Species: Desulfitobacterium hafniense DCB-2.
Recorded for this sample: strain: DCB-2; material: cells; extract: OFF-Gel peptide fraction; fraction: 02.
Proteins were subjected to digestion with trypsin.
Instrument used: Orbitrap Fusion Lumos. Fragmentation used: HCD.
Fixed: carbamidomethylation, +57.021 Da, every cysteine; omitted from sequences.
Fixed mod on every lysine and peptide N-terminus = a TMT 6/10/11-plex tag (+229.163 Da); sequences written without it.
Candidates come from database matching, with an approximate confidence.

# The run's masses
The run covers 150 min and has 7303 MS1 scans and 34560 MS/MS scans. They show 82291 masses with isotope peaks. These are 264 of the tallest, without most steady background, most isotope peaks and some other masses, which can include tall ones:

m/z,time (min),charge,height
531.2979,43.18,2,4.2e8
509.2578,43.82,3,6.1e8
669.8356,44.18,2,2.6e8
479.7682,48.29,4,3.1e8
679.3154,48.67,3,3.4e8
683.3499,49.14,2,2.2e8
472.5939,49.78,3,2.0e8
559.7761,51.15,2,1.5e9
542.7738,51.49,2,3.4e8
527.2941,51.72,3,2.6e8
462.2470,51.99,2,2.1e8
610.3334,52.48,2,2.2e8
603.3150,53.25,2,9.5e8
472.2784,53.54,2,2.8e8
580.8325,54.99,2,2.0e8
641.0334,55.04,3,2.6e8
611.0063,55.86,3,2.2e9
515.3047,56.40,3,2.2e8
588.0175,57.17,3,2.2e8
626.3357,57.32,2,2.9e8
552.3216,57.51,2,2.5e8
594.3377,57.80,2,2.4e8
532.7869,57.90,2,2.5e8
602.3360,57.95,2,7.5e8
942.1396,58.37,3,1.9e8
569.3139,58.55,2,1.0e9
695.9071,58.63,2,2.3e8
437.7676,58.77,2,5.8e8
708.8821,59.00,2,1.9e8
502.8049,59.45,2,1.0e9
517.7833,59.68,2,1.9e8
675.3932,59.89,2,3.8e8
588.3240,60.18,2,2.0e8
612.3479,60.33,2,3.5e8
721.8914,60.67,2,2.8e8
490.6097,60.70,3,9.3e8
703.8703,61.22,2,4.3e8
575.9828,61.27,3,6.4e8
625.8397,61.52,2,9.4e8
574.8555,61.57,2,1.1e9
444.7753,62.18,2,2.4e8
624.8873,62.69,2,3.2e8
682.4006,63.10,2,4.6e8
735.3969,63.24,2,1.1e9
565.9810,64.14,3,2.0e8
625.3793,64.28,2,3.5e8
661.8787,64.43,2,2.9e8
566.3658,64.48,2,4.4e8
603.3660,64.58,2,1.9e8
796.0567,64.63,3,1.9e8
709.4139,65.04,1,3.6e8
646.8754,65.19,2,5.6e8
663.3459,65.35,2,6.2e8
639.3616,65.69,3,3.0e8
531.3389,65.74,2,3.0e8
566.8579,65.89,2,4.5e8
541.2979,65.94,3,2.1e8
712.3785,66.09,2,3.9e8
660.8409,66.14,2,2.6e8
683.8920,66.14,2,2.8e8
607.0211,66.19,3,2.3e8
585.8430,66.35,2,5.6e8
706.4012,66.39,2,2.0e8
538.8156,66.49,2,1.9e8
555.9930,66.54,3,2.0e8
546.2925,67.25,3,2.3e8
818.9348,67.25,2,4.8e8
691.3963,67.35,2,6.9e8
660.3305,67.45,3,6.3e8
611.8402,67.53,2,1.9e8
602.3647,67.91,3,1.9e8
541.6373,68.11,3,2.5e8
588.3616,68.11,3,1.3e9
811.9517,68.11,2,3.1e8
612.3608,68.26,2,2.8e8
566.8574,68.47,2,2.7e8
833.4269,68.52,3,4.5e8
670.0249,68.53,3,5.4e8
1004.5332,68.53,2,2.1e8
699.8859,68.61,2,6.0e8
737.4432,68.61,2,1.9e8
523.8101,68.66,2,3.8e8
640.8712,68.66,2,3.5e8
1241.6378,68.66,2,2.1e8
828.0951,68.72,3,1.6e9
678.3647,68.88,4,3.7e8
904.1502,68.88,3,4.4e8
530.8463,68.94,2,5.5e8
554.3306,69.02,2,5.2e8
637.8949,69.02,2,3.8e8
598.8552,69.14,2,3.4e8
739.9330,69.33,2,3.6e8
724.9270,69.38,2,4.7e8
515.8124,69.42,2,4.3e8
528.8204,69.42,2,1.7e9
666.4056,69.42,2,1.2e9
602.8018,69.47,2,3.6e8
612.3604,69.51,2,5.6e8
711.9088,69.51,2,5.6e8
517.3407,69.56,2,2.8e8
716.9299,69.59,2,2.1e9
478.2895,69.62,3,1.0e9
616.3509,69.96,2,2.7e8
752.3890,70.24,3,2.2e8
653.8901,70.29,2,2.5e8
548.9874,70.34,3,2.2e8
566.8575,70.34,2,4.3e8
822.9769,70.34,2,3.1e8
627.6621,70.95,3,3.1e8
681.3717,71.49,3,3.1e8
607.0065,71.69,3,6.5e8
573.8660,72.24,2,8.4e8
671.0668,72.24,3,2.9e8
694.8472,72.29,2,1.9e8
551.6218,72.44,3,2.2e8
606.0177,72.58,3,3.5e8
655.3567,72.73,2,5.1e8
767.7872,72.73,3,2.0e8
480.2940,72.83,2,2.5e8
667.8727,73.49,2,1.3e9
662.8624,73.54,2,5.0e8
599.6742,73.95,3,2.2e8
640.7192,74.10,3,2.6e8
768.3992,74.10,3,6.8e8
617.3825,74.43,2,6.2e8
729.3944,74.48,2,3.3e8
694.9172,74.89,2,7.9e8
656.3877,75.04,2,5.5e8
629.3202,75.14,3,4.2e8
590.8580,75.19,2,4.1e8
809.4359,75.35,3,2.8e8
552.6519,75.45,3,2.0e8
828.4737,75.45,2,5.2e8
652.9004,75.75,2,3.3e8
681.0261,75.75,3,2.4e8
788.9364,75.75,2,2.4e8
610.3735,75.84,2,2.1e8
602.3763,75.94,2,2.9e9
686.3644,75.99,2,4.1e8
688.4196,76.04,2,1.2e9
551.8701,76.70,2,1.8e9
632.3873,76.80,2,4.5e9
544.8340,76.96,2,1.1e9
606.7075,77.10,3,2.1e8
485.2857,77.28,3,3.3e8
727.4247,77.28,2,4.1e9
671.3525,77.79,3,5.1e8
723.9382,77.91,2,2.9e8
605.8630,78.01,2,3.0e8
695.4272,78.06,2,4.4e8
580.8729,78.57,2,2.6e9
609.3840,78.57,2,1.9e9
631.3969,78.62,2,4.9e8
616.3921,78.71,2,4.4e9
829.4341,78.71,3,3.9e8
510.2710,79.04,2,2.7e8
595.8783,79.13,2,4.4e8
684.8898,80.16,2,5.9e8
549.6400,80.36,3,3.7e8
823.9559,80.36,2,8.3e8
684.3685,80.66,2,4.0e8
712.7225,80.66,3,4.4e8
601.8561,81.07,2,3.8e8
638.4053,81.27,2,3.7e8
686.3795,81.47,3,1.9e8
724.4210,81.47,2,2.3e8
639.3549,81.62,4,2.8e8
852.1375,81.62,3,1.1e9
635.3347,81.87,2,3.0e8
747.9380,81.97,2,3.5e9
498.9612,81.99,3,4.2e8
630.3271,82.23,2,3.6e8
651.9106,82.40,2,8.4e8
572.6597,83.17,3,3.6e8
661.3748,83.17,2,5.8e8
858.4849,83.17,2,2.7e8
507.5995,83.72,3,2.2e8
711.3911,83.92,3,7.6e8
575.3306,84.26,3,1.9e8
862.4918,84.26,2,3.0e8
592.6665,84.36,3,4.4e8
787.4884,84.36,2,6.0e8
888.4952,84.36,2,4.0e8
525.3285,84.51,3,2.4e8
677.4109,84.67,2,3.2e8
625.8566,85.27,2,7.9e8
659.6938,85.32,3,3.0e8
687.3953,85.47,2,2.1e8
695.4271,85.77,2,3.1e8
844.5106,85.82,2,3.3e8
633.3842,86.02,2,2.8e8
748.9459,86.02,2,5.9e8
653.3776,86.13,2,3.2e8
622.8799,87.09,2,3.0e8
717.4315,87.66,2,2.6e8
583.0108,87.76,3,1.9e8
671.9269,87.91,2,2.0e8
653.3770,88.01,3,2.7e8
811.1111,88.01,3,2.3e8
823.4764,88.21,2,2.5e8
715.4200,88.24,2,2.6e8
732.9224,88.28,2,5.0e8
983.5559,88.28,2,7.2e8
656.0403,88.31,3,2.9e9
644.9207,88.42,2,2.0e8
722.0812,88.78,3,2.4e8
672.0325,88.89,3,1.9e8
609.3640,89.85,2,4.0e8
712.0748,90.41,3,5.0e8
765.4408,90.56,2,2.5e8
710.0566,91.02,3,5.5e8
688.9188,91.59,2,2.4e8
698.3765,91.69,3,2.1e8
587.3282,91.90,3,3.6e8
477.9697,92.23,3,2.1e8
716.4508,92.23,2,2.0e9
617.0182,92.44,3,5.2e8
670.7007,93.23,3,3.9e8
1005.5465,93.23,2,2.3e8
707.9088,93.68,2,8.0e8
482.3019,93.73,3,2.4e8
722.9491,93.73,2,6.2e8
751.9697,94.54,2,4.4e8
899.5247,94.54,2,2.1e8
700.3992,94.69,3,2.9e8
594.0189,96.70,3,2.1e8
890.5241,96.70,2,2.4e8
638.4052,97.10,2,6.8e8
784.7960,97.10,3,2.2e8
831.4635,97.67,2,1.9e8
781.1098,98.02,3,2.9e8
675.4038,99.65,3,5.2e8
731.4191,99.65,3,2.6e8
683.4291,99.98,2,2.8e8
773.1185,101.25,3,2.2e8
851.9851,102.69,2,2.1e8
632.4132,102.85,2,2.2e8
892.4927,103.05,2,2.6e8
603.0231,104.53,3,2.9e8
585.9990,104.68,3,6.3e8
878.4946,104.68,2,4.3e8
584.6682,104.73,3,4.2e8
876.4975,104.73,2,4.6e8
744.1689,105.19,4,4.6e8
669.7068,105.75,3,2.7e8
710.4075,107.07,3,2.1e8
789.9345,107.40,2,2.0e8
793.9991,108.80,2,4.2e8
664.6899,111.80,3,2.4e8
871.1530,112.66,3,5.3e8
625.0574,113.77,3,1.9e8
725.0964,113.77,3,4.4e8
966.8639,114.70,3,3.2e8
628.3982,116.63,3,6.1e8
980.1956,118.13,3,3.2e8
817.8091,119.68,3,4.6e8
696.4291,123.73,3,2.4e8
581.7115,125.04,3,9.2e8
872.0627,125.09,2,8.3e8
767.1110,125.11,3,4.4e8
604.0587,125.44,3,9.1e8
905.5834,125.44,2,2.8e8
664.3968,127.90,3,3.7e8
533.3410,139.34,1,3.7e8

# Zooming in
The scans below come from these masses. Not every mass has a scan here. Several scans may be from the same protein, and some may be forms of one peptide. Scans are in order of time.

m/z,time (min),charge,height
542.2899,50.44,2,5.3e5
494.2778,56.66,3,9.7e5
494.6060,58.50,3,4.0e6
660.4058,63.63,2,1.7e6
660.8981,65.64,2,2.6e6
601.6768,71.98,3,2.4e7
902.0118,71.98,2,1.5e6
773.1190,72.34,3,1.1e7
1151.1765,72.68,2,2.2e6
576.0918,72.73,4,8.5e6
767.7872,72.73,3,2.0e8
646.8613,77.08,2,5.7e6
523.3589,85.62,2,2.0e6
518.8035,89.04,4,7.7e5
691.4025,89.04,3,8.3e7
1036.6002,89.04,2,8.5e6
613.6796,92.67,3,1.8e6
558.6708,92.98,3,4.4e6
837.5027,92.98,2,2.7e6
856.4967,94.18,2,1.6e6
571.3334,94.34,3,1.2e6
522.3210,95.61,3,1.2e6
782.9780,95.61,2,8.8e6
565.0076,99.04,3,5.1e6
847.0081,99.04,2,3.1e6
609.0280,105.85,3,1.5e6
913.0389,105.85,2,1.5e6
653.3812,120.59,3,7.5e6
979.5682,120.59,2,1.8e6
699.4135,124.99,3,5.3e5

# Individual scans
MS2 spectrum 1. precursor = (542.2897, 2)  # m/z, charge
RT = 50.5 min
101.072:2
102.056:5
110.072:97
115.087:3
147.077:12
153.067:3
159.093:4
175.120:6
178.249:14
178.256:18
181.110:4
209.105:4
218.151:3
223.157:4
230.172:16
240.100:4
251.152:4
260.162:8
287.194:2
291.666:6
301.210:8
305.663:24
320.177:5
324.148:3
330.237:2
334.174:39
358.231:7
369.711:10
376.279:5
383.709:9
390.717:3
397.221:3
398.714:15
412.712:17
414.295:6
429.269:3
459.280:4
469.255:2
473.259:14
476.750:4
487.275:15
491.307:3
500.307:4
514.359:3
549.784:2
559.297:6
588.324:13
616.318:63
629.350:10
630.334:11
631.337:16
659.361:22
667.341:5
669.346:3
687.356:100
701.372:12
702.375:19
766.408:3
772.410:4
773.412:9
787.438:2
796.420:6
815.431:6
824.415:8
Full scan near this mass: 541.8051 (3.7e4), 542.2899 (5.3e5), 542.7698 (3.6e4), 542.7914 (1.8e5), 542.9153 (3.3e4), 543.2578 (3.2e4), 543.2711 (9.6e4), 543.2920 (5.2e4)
Fragment assignments: 147.077: y1, 260.162: y2, 397.221: y3, 287.194: b1, 358.231: b2, 487.275: b3, 616.318: b4, 687.356: b5, 824.415: b6, 412.712: b6++, 469.255: b7++, 669.346: b5-H2O, 330.237: a2, 459.280: a3, 588.324: a4, 659.361: a5, 796.420: a6, 181.110: int. AH-CO, 209.105: int. AH, 223.157: int. HL-CO, 251.152: int. HL, 101.072: immonium Q, 102.056: immonium E, 110.072: immonium H, 230.172: cleaved tag
Call: GAEEAHLQ (confidence 0.99)
Source protein: YlqD protein (Dhaf_0715, B8FVZ3)

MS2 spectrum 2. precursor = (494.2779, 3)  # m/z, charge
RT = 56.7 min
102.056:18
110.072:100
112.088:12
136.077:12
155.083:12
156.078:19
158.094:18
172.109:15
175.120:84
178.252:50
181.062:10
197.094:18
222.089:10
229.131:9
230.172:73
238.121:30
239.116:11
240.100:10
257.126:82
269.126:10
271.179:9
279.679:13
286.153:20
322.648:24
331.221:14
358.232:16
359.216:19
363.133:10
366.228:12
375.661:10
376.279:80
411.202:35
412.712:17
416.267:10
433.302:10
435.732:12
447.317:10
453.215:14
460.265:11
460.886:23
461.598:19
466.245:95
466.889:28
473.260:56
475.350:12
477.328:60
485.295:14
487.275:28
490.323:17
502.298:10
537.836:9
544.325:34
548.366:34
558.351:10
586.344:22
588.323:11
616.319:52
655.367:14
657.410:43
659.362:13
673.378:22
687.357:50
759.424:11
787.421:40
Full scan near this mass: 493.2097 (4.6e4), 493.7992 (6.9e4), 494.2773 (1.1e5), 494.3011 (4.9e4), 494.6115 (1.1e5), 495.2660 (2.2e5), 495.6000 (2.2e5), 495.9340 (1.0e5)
Relative to scan 1, this peptide measures about 397.25 Da heavier. Shared peaks include scan 1's b2, b3, b4, b5 and b6++. Shifted by that mass: that scan's y1 to 544.325 (y4 here), y2 to 657.410 (y5 here).
Fragment assignments: 175.120: y1, 416.267: y3, 544.325: y4, 657.410: y5, 358.232: b2, 487.275: b3, 616.319: b4, 687.357: b5, 412.712: b6++, 158.094: y1-NH3, 271.179: y2-NH3, 588.323: a4, 659.362: a5, 102.056: immonium E, 110.072: immonium H, 112.088: immonium R-NH3, 230.172: cleaved tag
Call: GAEEAHLQQIR (confidence 0.99)
Source protein: YlqD protein (Dhaf_0715, B8FVZ3)

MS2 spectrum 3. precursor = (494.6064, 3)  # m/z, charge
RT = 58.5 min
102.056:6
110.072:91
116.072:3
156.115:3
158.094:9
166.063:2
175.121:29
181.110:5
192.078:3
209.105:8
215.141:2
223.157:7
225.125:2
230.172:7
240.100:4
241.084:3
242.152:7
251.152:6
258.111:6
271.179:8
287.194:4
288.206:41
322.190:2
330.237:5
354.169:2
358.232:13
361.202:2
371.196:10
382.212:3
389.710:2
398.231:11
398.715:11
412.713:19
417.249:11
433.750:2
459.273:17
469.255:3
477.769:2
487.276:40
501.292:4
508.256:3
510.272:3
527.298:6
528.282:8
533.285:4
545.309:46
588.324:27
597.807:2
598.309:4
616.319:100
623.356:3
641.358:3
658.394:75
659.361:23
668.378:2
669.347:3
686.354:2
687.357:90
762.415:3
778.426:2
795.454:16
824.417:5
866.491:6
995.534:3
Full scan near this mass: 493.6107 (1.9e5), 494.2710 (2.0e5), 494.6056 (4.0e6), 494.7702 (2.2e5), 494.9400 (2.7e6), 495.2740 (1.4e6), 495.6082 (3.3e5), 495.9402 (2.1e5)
Against scan 2, the neutral mass is about 0.99 Da heavier. Recurring here: scan 2's b2, b3, b4, b5, b6++ and y1. Moved by the same mass: that scan's y3 to 417.249, y4 to 545.309, y5 to 658.394.
Fragment assignments: 175.121: y1, 288.206: y2, 417.249: y3, 545.309: y4, 658.394: y5, 795.454: y6, 398.231: y6++, 866.491: y7, 433.750: y7++, 995.534: y8, 598.309: y10++, 287.194: b1, 358.232: b2, 487.276: b3, 616.319: b4, 687.357: b5, 824.417: b6, 412.713: b6++, 469.255: b7++, 533.285: b8++, 597.807: b9++, 158.094: y1-NH3, 271.179: y2-NH3, 527.298: y4-H2O, 528.282: y4-NH3, 778.426: y6-NH3, 669.347: b5-H2O, 330.237: a2, 588.324: a4, 659.361: a5, 181.110: int. AH-CO, 209.105: int. AH, 223.157: int. HL-CO, 242.152: int. LQ, 251.152: int. HL, 258.111: int. QQ(+0.98), 322.190: int. AHL, 371.196: int. LQQ(+0.98), 508.256: int. HLQQ(+0.98), 102.056: immonium E, 110.072: immonium H, 230.172: cleaved tag
Call: GAEEAHLQQ(+0.98)IR (confidence 0.99)
Source protein: YlqD protein (Dhaf_0715, B8FVZ3)

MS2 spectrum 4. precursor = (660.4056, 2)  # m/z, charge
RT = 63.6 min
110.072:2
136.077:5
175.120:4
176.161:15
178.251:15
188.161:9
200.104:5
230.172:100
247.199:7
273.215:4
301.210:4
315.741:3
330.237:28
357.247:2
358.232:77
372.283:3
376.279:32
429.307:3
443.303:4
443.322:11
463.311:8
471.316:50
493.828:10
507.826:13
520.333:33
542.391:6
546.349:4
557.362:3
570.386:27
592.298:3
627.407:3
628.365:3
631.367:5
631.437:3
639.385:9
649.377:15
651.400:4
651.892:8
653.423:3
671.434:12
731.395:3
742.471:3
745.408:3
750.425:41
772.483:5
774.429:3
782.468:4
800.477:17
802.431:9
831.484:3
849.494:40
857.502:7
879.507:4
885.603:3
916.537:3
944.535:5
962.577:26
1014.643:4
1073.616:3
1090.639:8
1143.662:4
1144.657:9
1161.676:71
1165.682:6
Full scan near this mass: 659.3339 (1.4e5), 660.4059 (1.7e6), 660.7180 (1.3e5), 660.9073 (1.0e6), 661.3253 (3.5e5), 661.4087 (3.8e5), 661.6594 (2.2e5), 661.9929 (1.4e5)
Fragment assignments: 376.279: y1, 463.311: y2, 520.333: y3, 649.377: y4, 750.425: y5, 849.494: y6, 962.577: y7, 358.232: b1, 471.316: b2, 570.386: b3, 671.434: b4, 800.477: b5, 857.502: b6, 944.535: b7, 631.367: y4-H2O, 831.484: y6-H2O, 653.423: b4-H2O, 782.468: b5-H2O, 330.237: a1, 443.322: a2, 542.391: a3, 772.483: a5, 916.537: a7, 651.400: prec-H2O++, 651.892: prec-NH3++, 230.172: cleaved tag
Call: QIVTEGSK (confidence 0.99)
Source protein: YlqD protein (Dhaf_0715, B8FVZ3)

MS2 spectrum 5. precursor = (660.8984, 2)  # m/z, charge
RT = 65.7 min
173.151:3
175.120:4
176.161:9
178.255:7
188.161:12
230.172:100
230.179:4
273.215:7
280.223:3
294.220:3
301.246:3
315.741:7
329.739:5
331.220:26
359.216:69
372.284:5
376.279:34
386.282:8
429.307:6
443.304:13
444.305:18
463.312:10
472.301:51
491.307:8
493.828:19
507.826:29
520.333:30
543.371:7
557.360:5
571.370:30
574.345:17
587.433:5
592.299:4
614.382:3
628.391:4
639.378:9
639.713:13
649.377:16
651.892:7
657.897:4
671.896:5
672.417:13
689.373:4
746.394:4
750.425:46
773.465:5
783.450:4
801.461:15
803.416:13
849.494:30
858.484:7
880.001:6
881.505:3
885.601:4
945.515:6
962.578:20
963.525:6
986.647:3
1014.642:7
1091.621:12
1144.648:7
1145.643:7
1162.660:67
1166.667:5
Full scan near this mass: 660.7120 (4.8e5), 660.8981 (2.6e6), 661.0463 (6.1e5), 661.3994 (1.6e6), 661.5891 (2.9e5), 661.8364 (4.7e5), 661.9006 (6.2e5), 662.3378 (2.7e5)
Against scan 4, this peptide measures about 0.99 Da heavier. Recurring here: scan 4's y1, y2, y3, y4, y5, y6 and y7. Shifted by that mass: that scan's b1 to 359.216, b2 to 472.301, b3 to 571.370, b4 to 672.417, b5 to 801.461.
Fragment assignments: 376.279: y1, 463.312: y2, 520.333: y3, 649.377: y4, 750.425: y5, 849.494: y6, 962.578: y7, 359.216: b1, 472.301: b2, 571.370: b3, 672.417: b4, 801.461: b5, 858.484: b6, 945.515: b7, 783.450: b5-H2O, 331.220: a1, 444.305: a2, 543.371: a3, 773.465: a5, 651.892: prec-H2O++, 230.172: cleaved tag
Call: Q(+0.98)IVTEGSK (confidence 0.99)
Source protein: YlqD protein (Dhaf_0715, B8FVZ3)

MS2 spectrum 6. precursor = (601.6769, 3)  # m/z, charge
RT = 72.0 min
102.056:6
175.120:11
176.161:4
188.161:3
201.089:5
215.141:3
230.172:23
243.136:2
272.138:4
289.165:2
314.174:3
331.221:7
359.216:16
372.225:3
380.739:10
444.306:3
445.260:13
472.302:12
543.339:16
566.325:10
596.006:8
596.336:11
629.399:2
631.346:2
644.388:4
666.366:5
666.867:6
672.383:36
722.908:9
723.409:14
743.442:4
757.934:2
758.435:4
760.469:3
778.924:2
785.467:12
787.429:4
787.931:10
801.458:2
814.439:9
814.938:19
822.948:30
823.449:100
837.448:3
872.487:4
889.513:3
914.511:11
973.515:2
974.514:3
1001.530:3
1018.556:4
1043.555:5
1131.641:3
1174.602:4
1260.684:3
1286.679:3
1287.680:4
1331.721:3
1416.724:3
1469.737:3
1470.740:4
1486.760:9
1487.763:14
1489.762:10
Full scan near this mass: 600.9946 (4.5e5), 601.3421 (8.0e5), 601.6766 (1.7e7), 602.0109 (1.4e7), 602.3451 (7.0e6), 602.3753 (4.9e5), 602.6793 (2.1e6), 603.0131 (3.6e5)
Fragment assignments: 175.120: y1, 289.165: y2, 760.469: y4, 380.739: y4++, 889.513: y5, 445.260: y5++, 1018.556: y6, 1131.641: y7, 566.325: y7++, 1260.684: y8, 1331.721: y9, 666.366: y9++, 722.908: y10++, 359.216: b1, 472.302: b2, 543.339: b3, 672.383: b4, 785.467: b5, 914.511: b6, 1043.555: b7, 757.934: b9++, 272.138: y2-NH3, 629.399: y3-NH3, 743.442: y4-NH3, 372.225: y4-NH3++, 872.487: y5-NH3, 1001.530: y6-NH3, 331.221: a1, 444.306: a2, 644.388: a4, 596.006: prec-NH3+++, 201.089: int. AE, 215.141: int. EL-CO, 243.136: int. EL, 314.174: int. LAE, 102.056: immonium E, 230.172: cleaved tag, 596.336: prec-NH3+++ 13C, 666.867: y9++ 13C, 723.409: y10++ 13C, 758.435: b9++ 13C
Call: ELAELEENKNR (confidence 0.99)
Source protein: YlqD protein (Dhaf_0715, B8FVZ3)

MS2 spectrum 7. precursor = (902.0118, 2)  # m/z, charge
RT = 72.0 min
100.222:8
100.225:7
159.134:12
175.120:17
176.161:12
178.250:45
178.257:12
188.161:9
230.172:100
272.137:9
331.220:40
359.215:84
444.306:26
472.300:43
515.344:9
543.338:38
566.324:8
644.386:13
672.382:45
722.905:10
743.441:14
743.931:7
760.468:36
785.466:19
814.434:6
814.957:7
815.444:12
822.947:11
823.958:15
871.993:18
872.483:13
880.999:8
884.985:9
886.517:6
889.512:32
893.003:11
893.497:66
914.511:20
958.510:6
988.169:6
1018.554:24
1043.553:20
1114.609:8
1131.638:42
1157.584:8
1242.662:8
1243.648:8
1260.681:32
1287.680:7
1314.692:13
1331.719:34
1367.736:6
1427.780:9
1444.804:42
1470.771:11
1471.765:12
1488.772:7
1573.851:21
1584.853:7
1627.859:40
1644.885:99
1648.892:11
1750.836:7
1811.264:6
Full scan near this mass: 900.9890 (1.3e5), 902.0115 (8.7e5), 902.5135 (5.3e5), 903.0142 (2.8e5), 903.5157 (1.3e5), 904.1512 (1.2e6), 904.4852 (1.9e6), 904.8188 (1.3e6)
The same neutral mass as scan 6, at another charge and at about the same time. Shared peaks include scan 6's y4, y5, y6, y7, y7++, y8, y9 and y10++.
Fragment assignments: 175.120: y1, 760.468: y4, 889.512: y5, 1018.554: y6, 1131.638: y7, 566.324: y7++, 1260.681: y8, 1331.719: y9, 1444.804: y10, 722.905: y10++, 359.215: b1, 472.300: b2, 543.338: b3, 672.382: b4, 785.466: b5, 914.511: b6, 1043.553: b7, 814.957: b10++, 272.137: y2-NH3, 743.441: y4-NH3, 872.483: y5-NH3, 1114.609: y7-NH3, 1242.662: y8-H2O, 1243.648: y8-NH3, 1314.692: y9-NH3, 1427.780: y10-NH3, 331.220: a1, 444.306: a2, 515.344: a3, 644.386: a4, 886.517: a6, 893.003: prec-H2O++, 893.497: prec-NH3++, 230.172: cleaved tag
Call: ELAELEENKNR (confidence 0.99)
Source protein: YlqD protein (Dhaf_0715, B8FVZ3)

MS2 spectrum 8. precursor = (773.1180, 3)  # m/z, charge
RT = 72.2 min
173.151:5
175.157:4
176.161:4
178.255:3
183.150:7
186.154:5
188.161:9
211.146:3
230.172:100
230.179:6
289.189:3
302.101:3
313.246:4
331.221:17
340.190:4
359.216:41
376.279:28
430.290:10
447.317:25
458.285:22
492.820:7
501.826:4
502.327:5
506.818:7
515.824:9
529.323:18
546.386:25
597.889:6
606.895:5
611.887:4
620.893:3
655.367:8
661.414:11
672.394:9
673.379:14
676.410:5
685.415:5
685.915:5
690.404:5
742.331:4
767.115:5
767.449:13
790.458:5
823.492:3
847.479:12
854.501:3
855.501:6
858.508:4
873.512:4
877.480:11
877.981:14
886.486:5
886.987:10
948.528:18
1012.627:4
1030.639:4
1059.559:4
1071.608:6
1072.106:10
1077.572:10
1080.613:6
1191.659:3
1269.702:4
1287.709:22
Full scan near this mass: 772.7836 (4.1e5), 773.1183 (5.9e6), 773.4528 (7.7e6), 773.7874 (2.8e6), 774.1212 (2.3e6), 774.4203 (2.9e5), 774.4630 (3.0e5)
Fragment assignments: none
Call: unknown

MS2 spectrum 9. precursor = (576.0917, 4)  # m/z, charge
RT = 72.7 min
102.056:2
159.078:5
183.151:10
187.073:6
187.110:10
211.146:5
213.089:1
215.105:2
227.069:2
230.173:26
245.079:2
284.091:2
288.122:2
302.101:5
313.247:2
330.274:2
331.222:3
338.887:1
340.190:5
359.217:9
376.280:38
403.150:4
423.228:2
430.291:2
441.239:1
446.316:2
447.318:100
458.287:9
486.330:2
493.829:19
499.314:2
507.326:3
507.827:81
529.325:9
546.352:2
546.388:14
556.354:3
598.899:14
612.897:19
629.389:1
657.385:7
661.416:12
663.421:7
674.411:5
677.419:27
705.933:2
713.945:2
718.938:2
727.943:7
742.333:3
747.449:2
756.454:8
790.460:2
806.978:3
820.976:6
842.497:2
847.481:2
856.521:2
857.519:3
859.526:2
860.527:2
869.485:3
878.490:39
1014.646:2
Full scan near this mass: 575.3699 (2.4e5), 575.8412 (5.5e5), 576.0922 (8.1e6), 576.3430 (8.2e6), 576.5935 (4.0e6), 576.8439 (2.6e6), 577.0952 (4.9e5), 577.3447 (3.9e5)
Fragment assignments: 376.280: y1, 447.318: y2, 546.388: y3, 661.416: y4, 790.460: y5, 847.481: y6, 359.217: b1, 458.287: b2, 529.325: b3, 657.385: b4, 1014.646: b5, 507.827: b5++, 556.354: b6++, 612.897: b7++, 677.419: b8++, 727.943: b9++, 756.454: b10++, 820.976: b11++, 878.490: b12++, 499.314: b5-NH3++, 718.938: b9-H2O++, 747.449: b10-H2O++, 869.485: b12-H2O++, 331.222: a1, 430.291: a2, 629.389: a4, 159.078: int. TG, 183.151: int. PI-CO, 187.073: int. GE, 187.110: int. DV-CO, 211.146: int. PI, 215.105: int. DV, 227.069: int. ED-H2O, 245.079: int. ED, 284.091: int. GED-H2O, 288.122: int. ETG, 302.101: int. GED, 340.190: int. PIE, 403.150: int. TGED, 441.239: int. PIET, 486.330: int. QK, 102.056: immonium E, 230.173: cleaved tag
Call: EVAQKPIETGEDVAK (confidence 0.99)
Source protein: Uncharacterized protein (Dhaf_1039, B8FZM5)

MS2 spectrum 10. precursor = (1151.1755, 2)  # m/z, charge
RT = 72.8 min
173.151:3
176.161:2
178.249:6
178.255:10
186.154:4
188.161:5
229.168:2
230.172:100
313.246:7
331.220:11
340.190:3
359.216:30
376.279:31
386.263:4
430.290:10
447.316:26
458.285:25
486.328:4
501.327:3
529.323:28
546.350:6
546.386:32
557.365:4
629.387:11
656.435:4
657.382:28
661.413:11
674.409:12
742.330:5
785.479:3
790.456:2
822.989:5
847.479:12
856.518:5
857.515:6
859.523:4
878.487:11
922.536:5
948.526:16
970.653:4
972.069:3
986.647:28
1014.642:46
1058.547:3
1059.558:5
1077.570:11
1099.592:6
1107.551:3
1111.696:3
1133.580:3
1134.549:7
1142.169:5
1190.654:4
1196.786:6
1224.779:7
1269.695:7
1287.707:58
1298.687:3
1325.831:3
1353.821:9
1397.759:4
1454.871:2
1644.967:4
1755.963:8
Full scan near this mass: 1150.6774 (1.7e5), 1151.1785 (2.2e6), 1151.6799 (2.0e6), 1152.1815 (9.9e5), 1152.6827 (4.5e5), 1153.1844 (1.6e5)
The same neutral mass as scan 9, in a different charge state and at about the same time. The peaks in common include that scan's b5, b12++, y1, y2, y3, y4, y5 and y6.
Fragment assignments: 376.279: y1, 447.316: y2, 546.386: y3, 661.413: y4, 790.456: y5, 847.479: y6, 948.526: y7, 1077.570: y8, 1190.654: y9, 1287.707: y10, 1644.967: y11, 822.989: y11++, 922.536: y13++, 972.069: y14++, 359.216: b1, 458.285: b2, 529.323: b3, 657.382: b4, 1014.642: b5, 1111.696: b6, 1224.779: b7, 1353.821: b8, 1454.871: b9, 1755.963: b12, 878.487: b12++, 1059.558: y8-H2O, 1269.695: y10-H2O, 331.220: a1, 430.290: a2, 501.327: a3, 629.387: a4, 986.647: a5, 1196.786: a7, 1325.831: a8, 1142.169: prec-H2O++, 340.190: int. PIE, 486.328: int. QK, 557.365: int. AQK, 656.435: int. VAQK, 230.172: cleaved tag
Call: EVAQKPIETGEDVAK (confidence 0.99)
Source protein: Uncharacterized protein (Dhaf_1039, B8FZM5)

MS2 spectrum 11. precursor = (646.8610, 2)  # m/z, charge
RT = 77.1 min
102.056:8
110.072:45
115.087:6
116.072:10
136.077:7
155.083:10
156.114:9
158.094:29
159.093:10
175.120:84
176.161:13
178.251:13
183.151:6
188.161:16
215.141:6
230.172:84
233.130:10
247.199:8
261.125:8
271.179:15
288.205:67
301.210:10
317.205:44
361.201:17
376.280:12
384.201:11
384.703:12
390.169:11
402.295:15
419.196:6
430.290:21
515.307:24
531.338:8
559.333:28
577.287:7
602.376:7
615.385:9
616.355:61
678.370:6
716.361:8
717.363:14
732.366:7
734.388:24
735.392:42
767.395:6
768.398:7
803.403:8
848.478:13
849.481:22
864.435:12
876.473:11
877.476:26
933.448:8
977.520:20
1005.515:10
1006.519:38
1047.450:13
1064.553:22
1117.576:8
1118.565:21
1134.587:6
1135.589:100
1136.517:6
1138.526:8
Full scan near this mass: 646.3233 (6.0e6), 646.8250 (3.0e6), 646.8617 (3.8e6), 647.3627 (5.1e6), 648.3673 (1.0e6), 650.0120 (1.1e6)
Fragment assignments: 175.120: y1, 288.205: y2, 734.388: y6, 317.205: b1, 430.290: b2, 559.333: b3, 616.355: b4, 876.473: b6, 1005.515: b7, 158.094: y1-NH3, 271.179: y2-NH3, 717.363: y6-NH3, 402.295: a2, 531.338: a3, 848.478: a6, 977.520: a7, 390.169: int. PYE, 102.056: immonium E, 136.077: immonium Y, 230.172: cleaved tag
Call: SIEGPYELR (confidence 0.99)
Source protein: YlqD protein (Dhaf_0715, B8FVZ3)

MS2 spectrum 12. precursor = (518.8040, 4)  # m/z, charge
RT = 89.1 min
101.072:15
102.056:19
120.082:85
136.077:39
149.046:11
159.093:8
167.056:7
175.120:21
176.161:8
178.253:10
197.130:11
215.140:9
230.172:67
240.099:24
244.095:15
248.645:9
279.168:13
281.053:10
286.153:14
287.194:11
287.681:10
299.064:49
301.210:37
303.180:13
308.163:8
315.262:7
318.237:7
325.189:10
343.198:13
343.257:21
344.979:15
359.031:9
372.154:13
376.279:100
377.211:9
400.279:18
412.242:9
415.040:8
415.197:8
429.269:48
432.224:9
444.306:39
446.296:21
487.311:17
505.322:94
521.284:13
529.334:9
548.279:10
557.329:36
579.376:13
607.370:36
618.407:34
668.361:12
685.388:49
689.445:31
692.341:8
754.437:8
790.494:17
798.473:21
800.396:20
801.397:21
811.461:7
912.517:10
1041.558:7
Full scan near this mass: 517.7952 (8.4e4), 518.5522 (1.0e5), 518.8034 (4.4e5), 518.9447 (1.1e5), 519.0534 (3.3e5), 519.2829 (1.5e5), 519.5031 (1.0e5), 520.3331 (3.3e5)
Fragment assignments: 376.279: y1, 505.322: y2, 618.407: y3, 689.445: y4, 790.494: y5, 301.210: b1, 429.269: b2, 557.329: b3, 685.388: b4, 798.473: b5, 912.517: b6, 1041.558: b7, 487.311: y2-H2O, 412.242: b2-NH3, 668.361: b4-NH3, 529.334: a3, 325.189: int. QLT-H2O, 343.198: int. QLT, 372.154: int. NEQ, 101.072: immonium Q, 102.056: immonium E, 230.172: cleaved tag
Call: AQQQLNEQLTALEK (confidence 0.99)
Source protein: YlqD protein (Dhaf_0715, B8FVZ3)

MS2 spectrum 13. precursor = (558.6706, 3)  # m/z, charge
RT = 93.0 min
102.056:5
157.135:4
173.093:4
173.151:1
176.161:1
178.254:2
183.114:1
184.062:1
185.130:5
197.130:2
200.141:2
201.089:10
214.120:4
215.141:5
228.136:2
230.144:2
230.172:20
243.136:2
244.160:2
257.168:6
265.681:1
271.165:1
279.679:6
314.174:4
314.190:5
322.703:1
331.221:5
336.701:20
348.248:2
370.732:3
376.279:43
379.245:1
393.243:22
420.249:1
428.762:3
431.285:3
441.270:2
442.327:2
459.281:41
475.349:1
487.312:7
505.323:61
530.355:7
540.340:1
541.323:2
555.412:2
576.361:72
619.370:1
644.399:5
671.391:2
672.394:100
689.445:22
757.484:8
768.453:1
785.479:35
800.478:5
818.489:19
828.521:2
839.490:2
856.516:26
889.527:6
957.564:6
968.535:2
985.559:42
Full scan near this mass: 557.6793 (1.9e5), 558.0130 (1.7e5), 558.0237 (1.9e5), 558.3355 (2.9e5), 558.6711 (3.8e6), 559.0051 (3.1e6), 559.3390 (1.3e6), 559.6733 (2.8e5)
Fragment assignments: 376.279: y1, 505.323: y2, 576.361: y3, 689.445: y4, 818.489: y5, 889.527: y6, 331.221: b1, 459.281: b2, 672.394: b4, 785.479: b5, 856.516: b6, 985.559: b7, 487.312: y2-H2O, 244.160: y2-H2O++, 279.679: y3-H2O++, 800.478: y5-H2O, 441.270: b2-H2O, 540.340: b3-H2O, 541.323: b3-NH3, 768.453: b5-NH3, 839.490: b6-NH3, 968.535: b7-NH3, 431.285: a2, 530.355: a3, 644.399: a4, 757.484: a5, 828.521: a6, 957.564: a7, 157.135: int. LA-CO, 173.093: int. AE-CO, 185.130: int. LA, 200.141: int. QV-CO, 201.089: int. AE, 214.120: int. VN, 215.141: int. EL-CO, 228.136: int. QV, 243.136: int. EL, 314.174: int. LAE, 102.056: immonium E, 230.172: cleaved tag
Call: TQVNLAELAEK (confidence 0.99)
Source protein: 4-hydroxy-3-methylbut-2-en-1-yl diphosphate synthase (flavodoxin) (ispG, B8FR29)

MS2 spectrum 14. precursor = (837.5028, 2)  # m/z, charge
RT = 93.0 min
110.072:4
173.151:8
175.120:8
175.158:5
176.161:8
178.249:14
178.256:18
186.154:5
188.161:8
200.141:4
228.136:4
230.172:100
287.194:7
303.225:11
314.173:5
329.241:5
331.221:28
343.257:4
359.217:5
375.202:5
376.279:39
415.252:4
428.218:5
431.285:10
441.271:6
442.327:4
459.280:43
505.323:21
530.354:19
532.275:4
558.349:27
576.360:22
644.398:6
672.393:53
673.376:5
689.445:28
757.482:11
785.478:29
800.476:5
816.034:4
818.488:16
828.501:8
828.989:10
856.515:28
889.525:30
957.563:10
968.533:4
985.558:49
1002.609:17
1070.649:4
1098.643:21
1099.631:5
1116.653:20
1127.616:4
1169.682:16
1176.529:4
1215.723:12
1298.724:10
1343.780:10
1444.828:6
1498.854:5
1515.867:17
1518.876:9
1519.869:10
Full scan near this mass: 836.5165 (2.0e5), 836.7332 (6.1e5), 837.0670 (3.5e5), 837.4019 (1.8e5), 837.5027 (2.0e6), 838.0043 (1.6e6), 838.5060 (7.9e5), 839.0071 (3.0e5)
Same neutral mass as scan 13, at another charge and at about the same time. Recurring here: scan 13's b6, b7, y1, y2, y3, y4, y5 and y6.
Fragment assignments: 376.279: y1, 505.323: y2, 576.360: y3, 689.445: y4, 818.488: y5, 889.525: y6, 1002.609: y7, 1116.653: y8, 1215.723: y9, 1343.780: y10, 331.221: b1, 459.280: b2, 558.349: b3, 672.393: b4, 785.478: b5, 856.515: b6, 985.558: b7, 1098.643: b8, 1169.682: b9, 1298.724: b10, 800.476: y5-H2O, 1099.631: y8-NH3, 441.271: b2-H2O, 968.533: b7-NH3, 303.225: a1, 431.285: a2, 530.354: a3, 644.398: a4, 757.482: a5, 957.563: a7, 1070.649: a8, 828.501: prec-H2O++, 828.989: prec-NH3++, 200.141: int. QV-CO, 228.136: int. QV, 314.173: int. LAE, 428.218: int. NLAE, 230.172: cleaved tag
Call: TQVNLAELAEK (confidence 0.99)
Source protein: 4-hydroxy-3-methylbut-2-en-1-yl diphosphate synthase (flavodoxin) (ispG, B8FR29)

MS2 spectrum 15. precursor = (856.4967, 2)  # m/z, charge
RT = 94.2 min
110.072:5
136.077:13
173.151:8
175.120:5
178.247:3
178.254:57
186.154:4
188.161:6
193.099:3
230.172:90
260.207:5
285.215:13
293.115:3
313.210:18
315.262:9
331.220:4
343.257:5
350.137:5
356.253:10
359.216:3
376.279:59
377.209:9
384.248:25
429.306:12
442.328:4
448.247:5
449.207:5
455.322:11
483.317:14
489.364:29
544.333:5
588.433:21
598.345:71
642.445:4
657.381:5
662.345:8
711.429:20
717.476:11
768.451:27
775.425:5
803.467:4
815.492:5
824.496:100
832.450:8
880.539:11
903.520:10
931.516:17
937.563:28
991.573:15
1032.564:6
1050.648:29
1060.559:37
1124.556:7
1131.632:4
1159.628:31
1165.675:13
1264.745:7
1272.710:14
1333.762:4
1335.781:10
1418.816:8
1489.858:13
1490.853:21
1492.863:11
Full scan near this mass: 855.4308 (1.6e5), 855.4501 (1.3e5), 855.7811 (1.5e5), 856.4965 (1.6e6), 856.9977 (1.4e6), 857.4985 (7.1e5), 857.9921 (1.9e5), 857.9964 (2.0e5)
Fragment assignments: 376.279: y1, 489.364: y2, 588.433: y3, 717.476: y4, 880.539: y5, 937.563: y6, 1050.648: y7, 1165.675: y8, 1264.745: y9, 1335.781: y10, 377.209: b1, 448.247: b2, 662.345: b4, 775.425: b5, 832.450: b6, 1124.556: b8, 384.248: b2-CH4SO, 483.317: b3-CH4SO, 598.345: b4-CH4SO, 711.429: b5-CH4SO, 768.451: b6-CH4SO, 931.516: b7-CH4SO, 1060.559: b8-CH4SO, 1159.628: b9-CH4SO, 1272.710: b10-CH4SO, 824.496: prec-CH4SO++, 350.137: int. GYE, 449.207: int. DLGY, 136.077: immonium Y, 230.172: cleaved tag
Call: M(+15.99)AVDLGYEVIK (confidence 0.99)
Source protein: Uncharacterized protein (Dhaf_1039, B8FZM5)

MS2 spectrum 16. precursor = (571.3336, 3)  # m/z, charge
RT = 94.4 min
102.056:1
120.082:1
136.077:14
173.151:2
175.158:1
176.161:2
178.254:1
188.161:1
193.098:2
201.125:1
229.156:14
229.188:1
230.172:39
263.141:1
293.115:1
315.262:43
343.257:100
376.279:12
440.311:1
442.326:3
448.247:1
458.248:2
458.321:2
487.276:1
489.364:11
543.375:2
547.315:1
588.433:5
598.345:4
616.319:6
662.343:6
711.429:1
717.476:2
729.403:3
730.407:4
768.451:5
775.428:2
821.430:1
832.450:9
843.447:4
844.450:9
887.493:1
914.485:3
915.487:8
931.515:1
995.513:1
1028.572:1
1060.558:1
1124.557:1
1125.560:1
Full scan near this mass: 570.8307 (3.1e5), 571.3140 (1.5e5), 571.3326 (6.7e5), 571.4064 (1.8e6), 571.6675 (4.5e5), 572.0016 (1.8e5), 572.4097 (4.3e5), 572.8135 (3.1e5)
Same neutral mass as scan 15, in a different charge state and at about the same time. Recurring here: scan 15's b4, b5, b6, b8, y1, y2, y3 and y4.
Fragment assignments: 376.279: y1, 489.364: y2, 588.433: y3, 717.476: y4, 448.247: b2, 547.315: b3, 662.343: b4, 775.428: b5, 832.450: b6, 995.513: b7, 1124.557: b8, 598.345: b4-CH4SO, 711.429: b5-CH4SO, 768.451: b6-CH4SO, 931.515: b7-CH4SO, 1060.558: b8-CH4SO, 102.056: immonium E, 136.077: immonium Y, 230.172: cleaved tag, 1125.560: b8 13C
Call: M(+15.99)AVDLGYEVIK (confidence 0.99)
Source protein: Uncharacterized protein (Dhaf_1039, B8FZM5)

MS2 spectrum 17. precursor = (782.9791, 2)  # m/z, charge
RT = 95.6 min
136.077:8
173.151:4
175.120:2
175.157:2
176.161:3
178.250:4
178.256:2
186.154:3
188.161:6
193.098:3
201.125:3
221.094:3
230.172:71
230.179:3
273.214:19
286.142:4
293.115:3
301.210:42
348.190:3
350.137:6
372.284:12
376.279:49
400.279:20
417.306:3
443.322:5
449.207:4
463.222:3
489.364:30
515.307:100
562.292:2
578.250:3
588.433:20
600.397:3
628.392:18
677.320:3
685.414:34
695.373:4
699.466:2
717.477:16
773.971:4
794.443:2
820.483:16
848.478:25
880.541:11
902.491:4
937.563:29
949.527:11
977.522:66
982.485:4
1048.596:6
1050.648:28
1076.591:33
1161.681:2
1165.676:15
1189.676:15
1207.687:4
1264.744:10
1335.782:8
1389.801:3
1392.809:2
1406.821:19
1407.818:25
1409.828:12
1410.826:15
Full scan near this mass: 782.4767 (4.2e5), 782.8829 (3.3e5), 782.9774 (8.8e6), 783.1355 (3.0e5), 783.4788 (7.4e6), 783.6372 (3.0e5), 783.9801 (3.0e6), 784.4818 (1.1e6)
Against scan 15, this peptide measures about 147.04 Da lighter. The peaks in common include scan 15's y2, y3, y4, y5, y6, y7, y8 and y9. Shifted by that mass: that scan's b2 to 301.210 (b1 here), b4 to 515.307 (b3 here), b5 to 628.392 (b4 here), b6 to 685.414 (b5 here), b8 to 977.522 (b7 here).
Fragment assignments: 376.279: y1, 489.364: y2, 588.433: y3, 717.477: y4, 880.541: y5, 937.563: y6, 1050.648: y7, 1165.676: y8, 1264.744: y9, 301.210: b1, 400.279: b2, 515.307: b3, 628.392: b4, 685.414: b5, 848.478: b6, 977.522: b7, 1076.591: b8, 1189.676: b9, 699.466: y4-H2O, 273.214: a1, 372.284: a2, 600.397: a4, 820.483: a6, 949.527: a7, 1048.596: a8, 1161.681: a9, 773.971: prec-H2O++, 193.098: int. GY-CO, 221.094: int. GY, 286.142: int. DLG, 293.115: int. YE, 350.137: int. GYE, 449.207: int. DLGY, 463.222: int. LGYE, 136.077: immonium Y, 230.172: cleaved tag
Call: AVDLGYEVIK (confidence 0.99)
Source protein: Uncharacterized protein (Dhaf_1039, B8FZM5)

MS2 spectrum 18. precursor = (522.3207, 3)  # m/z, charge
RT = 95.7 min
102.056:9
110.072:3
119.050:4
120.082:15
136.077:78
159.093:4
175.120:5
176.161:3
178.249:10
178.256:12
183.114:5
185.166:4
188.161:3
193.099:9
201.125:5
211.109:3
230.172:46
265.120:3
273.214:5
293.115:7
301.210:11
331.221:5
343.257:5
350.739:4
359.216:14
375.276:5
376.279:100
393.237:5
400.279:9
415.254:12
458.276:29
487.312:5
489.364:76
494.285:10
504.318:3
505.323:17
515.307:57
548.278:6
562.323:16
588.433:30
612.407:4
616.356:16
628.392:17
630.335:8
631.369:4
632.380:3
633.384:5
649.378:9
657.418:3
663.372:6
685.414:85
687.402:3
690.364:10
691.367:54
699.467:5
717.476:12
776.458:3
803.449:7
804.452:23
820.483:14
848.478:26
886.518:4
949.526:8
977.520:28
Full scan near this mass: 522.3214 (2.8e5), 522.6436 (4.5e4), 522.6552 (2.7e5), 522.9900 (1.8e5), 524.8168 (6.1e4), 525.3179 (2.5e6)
Same neutral mass as scan 17, at another charge and at about the same time. Shared peaks include that scan's b4, b5, b6, b7, y1, y2, y3 and y4.
Fragment assignments: 376.279: y1, 489.364: y2, 588.433: y3, 717.476: y4, 301.210: b1, 400.279: b2, 515.307: b3, 628.392: b4, 685.414: b5, 848.478: b6, 977.520: b7, 699.467: y4-H2O, 273.214: a1, 487.312: a3, 657.418: a5, 820.483: a6, 949.526: a7, 265.120: int. YE-CO, 293.115: int. YE, 102.056: immonium E, 136.077: immonium Y, 230.172: cleaved tag
Call: AVDLGYEVIK (confidence 0.99)
Source protein: Uncharacterized protein (Dhaf_1039, B8FZM5)

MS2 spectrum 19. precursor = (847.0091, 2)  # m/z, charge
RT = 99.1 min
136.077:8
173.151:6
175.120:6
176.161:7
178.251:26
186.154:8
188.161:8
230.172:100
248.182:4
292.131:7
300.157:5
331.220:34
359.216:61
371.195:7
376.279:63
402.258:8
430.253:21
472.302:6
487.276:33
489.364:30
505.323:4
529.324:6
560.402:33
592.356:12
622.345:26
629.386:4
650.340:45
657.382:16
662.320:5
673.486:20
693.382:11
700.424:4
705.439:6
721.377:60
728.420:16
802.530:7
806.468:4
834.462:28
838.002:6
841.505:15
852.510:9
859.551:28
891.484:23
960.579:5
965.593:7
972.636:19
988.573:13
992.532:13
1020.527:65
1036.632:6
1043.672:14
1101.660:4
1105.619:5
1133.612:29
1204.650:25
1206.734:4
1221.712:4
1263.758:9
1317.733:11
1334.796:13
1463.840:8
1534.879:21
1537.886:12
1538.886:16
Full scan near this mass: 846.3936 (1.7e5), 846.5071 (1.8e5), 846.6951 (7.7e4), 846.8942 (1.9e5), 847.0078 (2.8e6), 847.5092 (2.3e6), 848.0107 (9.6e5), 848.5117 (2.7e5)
Fragment assignments: 376.279: y1, 489.364: y2, 560.402: y3, 673.486: y4, 802.530: y5, 859.551: y6, 972.636: y7, 1043.672: y8, 1206.734: y9, 1263.758: y10, 1334.796: y11, 359.216: b1, 430.253: b2, 487.276: b3, 650.340: b4, 721.377: b5, 834.462: b6, 891.484: b7, 1020.527: b8, 1133.612: b9, 1204.650: b10, 1317.733: b11, 331.220: a1, 402.258: a2, 622.345: a4, 693.382: a5, 806.468: a6, 992.532: a8, 1105.619: a9, 838.002: prec-H2O++, 292.131: int. AGY, 300.157: int. LGE, 371.195: int. ALGE, 136.077: immonium Y, 230.172: cleaved tag
Call: EAGYALGEIALK (confidence 0.99)
Source protein: 4-hydroxy-3-methylbut-2-en-1-yl diphosphate synthase (flavodoxin) (ispG, B8FR29)

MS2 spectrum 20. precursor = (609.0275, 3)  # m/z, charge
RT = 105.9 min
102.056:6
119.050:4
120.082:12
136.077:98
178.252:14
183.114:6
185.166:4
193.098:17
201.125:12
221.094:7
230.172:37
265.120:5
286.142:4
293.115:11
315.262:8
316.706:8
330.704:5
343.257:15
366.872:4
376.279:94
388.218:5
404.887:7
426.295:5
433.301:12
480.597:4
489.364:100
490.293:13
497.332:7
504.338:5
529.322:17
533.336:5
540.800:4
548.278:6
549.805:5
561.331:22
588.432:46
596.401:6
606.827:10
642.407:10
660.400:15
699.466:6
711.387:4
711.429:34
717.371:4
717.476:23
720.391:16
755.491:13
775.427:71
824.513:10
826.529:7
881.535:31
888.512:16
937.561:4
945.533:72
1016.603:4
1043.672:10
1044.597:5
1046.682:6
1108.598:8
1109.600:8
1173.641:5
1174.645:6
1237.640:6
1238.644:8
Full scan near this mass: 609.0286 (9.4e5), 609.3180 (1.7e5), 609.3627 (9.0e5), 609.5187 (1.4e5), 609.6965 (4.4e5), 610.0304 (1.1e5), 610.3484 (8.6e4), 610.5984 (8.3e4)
Against scan 16, this peptide measures about 113.08 Da heavier. Recurring here: scan 16's y1, y2, y3 and y4. Moved by the same mass: that scan's b2 to 561.331 (b3 here), b3 to 660.400 (b4 here), b4 to 775.427 (b5 here), b5 to 888.512 (b6 here), b6 to 945.533 (b7 here).
Fragment assignments: 376.279: y1, 489.364: y2, 588.432: y3, 717.476: y4, 937.561: y6, 343.257: b1, 490.293: b2, 561.331: b3, 660.400: b4, 775.427: b5, 888.512: b6, 945.533: b7, 1108.598: b8, 1237.640: b9, 699.466: y4-H2O, 426.295: b2-CH4SO, 497.332: b3-CH4SO, 596.401: b4-CH4SO, 711.429: b5-CH4SO, 824.513: b6-CH4SO, 881.535: b7-CH4SO, 1044.597: b8-CH4SO, 1173.641: b9-CH4SO, 315.262: a1, 533.336: a3, 193.098: int. GY-CO, 221.094: int. GY, 265.120: int. YE-CO, 286.142: int. AVD, 293.115: int. YE, 102.056: immonium E, 136.077: immonium Y, 230.172: cleaved tag, 1109.600: b8 13C, 1174.645: b9-CH4SO 13C, 1238.644: b9 13C
Call: LM(+15.99)AVDLGYEVIK (confidence 0.99)
Source protein: Uncharacterized protein (Dhaf_1039, B8FZM5)

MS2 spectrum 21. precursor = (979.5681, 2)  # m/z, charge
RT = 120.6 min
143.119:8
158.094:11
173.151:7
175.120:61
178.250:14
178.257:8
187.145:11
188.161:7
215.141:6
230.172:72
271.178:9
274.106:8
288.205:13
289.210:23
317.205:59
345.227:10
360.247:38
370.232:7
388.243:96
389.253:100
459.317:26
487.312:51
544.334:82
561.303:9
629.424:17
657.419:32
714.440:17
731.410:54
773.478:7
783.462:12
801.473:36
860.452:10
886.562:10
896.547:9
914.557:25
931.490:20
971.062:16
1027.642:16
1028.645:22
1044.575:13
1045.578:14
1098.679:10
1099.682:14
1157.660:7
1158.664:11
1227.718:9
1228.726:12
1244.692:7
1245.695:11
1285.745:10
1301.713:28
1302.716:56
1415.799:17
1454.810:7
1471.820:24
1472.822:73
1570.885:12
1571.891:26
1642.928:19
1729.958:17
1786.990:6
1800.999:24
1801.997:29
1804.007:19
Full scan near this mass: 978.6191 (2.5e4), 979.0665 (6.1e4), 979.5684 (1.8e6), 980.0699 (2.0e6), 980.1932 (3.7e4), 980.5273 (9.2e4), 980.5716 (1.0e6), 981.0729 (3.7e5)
Fragment assignments: 175.120: y1, 288.205: y2, 389.253: y3, 561.303: y5, 731.410: y7, 860.452: y8, 931.490: y9, 1044.575: y10, 1157.660: y11, 1244.692: y12, 1301.713: y13, 1471.820: y15, 1570.885: y16, 317.205: b1, 388.243: b2, 487.312: b3, 544.334: b4, 657.419: b5, 714.440: b6, 801.473: b7, 914.557: b8, 1027.642: b9, 1098.679: b10, 1227.718: b11, 158.094: y1-NH3, 271.178: y2-NH3, 370.232: b2-H2O, 783.462: b7-H2O, 896.547: b8-H2O, 289.210: a1, 360.247: a2, 459.317: a3, 629.424: a5, 773.478: a7, 886.562: a8, 971.062: prec-NH3++, 187.145: int. TL-CO, 215.141: int. TL, 274.106: int. GDT, 230.172: cleaved tag, 1045.578: y10 13C, 1228.726: b11 13C
Call: SAVGIGSLLAEGIGDTLR (confidence 0.99)
Source protein: 4-hydroxy-3-methylbut-2-en-1-yl diphosphate synthase (flavodoxin) (ispG, B8FR29)

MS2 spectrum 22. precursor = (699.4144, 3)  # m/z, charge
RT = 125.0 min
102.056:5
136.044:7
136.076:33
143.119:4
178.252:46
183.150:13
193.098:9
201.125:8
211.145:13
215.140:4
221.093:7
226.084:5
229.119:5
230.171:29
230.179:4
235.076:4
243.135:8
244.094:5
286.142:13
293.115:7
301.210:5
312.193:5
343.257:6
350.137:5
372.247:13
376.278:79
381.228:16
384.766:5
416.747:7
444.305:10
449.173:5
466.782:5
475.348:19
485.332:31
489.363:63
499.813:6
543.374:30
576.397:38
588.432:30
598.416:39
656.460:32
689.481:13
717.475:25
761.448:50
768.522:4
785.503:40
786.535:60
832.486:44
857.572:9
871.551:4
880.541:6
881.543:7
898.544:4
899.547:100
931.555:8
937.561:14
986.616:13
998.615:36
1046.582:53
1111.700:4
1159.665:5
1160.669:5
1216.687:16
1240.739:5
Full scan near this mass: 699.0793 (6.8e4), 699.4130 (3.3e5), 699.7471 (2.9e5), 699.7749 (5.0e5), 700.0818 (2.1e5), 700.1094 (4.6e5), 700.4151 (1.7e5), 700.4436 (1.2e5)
Compared with scan 17, the neutral mass is about 531.28 Da heavier. Recurring here: that scan's b1, y1, y2, y3, y4, y5 and y6. Moved by the same mass: scan 17's b2 to 931.555 (b7 here), b3 to 1046.582 (b8 here), b4 to 1159.665 (b9 here), b5 to 1216.687 (b10 here).
Fragment assignments: 376.278: y1, 489.363: y2, 588.432: y3, 717.475: y4, 880.541: y5, 937.561: y6, 301.210: b1, 372.247: b2, 485.332: b3, 598.416: b4, 761.448: b5, 832.486: b6, 931.555: b7, 1046.582: b8, 1159.665: b9, 1216.687: b10, 193.098: int. GY-CO, 201.125: int. DL-CO, 221.093: int. GY, 229.119: int. DL, 235.076: int. M(+31.99)A, 286.142: int. AVD, 293.115: int. YE, 350.137: int. GYE, 449.173: int. M(+31.99)AVD, 102.056: immonium E, 136.076: immonium Y, 230.171: cleaved tag, 881.543: y5 13C, 1160.669: b9 13C
Call: AALLM(+31.99)AVDLGYEVIK (confidence 0.90)
Source protein: Uncharacterized protein (Dhaf_1039, B8FZM5)

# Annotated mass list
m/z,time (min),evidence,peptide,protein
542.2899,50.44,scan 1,GAEEAHLQ,YlqD protein (B8FVZ3)
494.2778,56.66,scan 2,GAEEAHLQQIR,YlqD protein (B8FVZ3)
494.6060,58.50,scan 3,GAEEAHLQQ(+0.98)IR,YlqD protein (B8FVZ3)
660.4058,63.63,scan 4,QIVTEGSK,YlqD protein (B8FVZ3)
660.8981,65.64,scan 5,Q(+0.98)IVTEGSK,YlqD protein (B8FVZ3)
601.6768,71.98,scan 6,ELAELEENKNR,YlqD protein (B8FVZ3)
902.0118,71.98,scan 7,ELAELEENKNR,YlqD protein (B8FVZ3)
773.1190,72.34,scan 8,unassigned,-
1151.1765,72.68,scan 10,EVAQKPIETGEDVAK,Uncharacterized protein (B8FZM5)
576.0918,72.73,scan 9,EVAQKPIETGEDVAK,Uncharacterized protein (B8FZM5)
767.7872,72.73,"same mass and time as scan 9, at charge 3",EVAQKPIETGEDVAK,Uncharacterized protein (B8FZM5)
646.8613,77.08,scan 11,SIEGPYELR,YlqD protein (B8FVZ3)
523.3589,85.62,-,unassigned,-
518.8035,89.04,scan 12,AQQQLNEQLTALEK,YlqD protein (B8FVZ3)
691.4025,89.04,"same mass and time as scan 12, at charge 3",AQQQLNEQLTALEK,YlqD protein (B8FVZ3)
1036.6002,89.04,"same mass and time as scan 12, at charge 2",AQQQLNEQLTALEK,YlqD protein (B8FVZ3)
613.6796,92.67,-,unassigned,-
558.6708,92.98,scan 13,TQVNLAELAEK,ispG
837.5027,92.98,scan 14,TQVNLAELAEK,ispG
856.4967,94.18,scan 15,M(+15.99)AVDLGYEVIK,Uncharacterized protein (B8FZM5)
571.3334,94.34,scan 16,M(+15.99)AVDLGYEVIK,Uncharacterized protein (B8FZM5)
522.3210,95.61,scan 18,AVDLGYEVIK,Uncharacterized protein (B8FZM5)
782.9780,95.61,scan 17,AVDLGYEVIK,Uncharacterized protein (B8FZM5)
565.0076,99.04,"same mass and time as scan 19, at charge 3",EAGYALGEIALK,ispG
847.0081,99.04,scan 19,EAGYALGEIALK,ispG
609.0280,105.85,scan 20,LM(+15.99)AVDLGYEVIK,Uncharacterized protein (B8FZM5)
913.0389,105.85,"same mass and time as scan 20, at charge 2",LM(+15.99)AVDLGYEVIK,Uncharacterized protein (B8FZM5)
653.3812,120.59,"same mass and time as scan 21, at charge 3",SAVGIGSLLAEGIGDTLR,ispG
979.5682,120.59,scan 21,SAVGIGSLLAEGIGDTLR,ispG
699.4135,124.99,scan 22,AALLM(+31.99)AVDLGYEVIK,Uncharacterized protein (B8FZM5)

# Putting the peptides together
- Scans 1, 2, 3, 4, 5, 6, 7, 11 and 12: 6 peptides of YlqD protein (Dhaf_0715, B8FVZ3). These scans cover residues 14-21, 24-48, 57-67 and 104-112 of its 136 residues.
- Scans 9, 10, 15, 16, 17, 18, 20 and 22: 5 peptides of Uncharacterized protein (Dhaf_1039, B8FZM5). These scans cover residues 21-50 of its 92 residues.
- Scans 13, 14, 19 and 21: 3 peptides of 4-hydroxy-3-methylbut-2-en-1-yl diphosphate synthase (flavodoxin) (ispG, B8FR29). These scans cover residues 61-72, 214-231 and 270-280 of its 364 residues.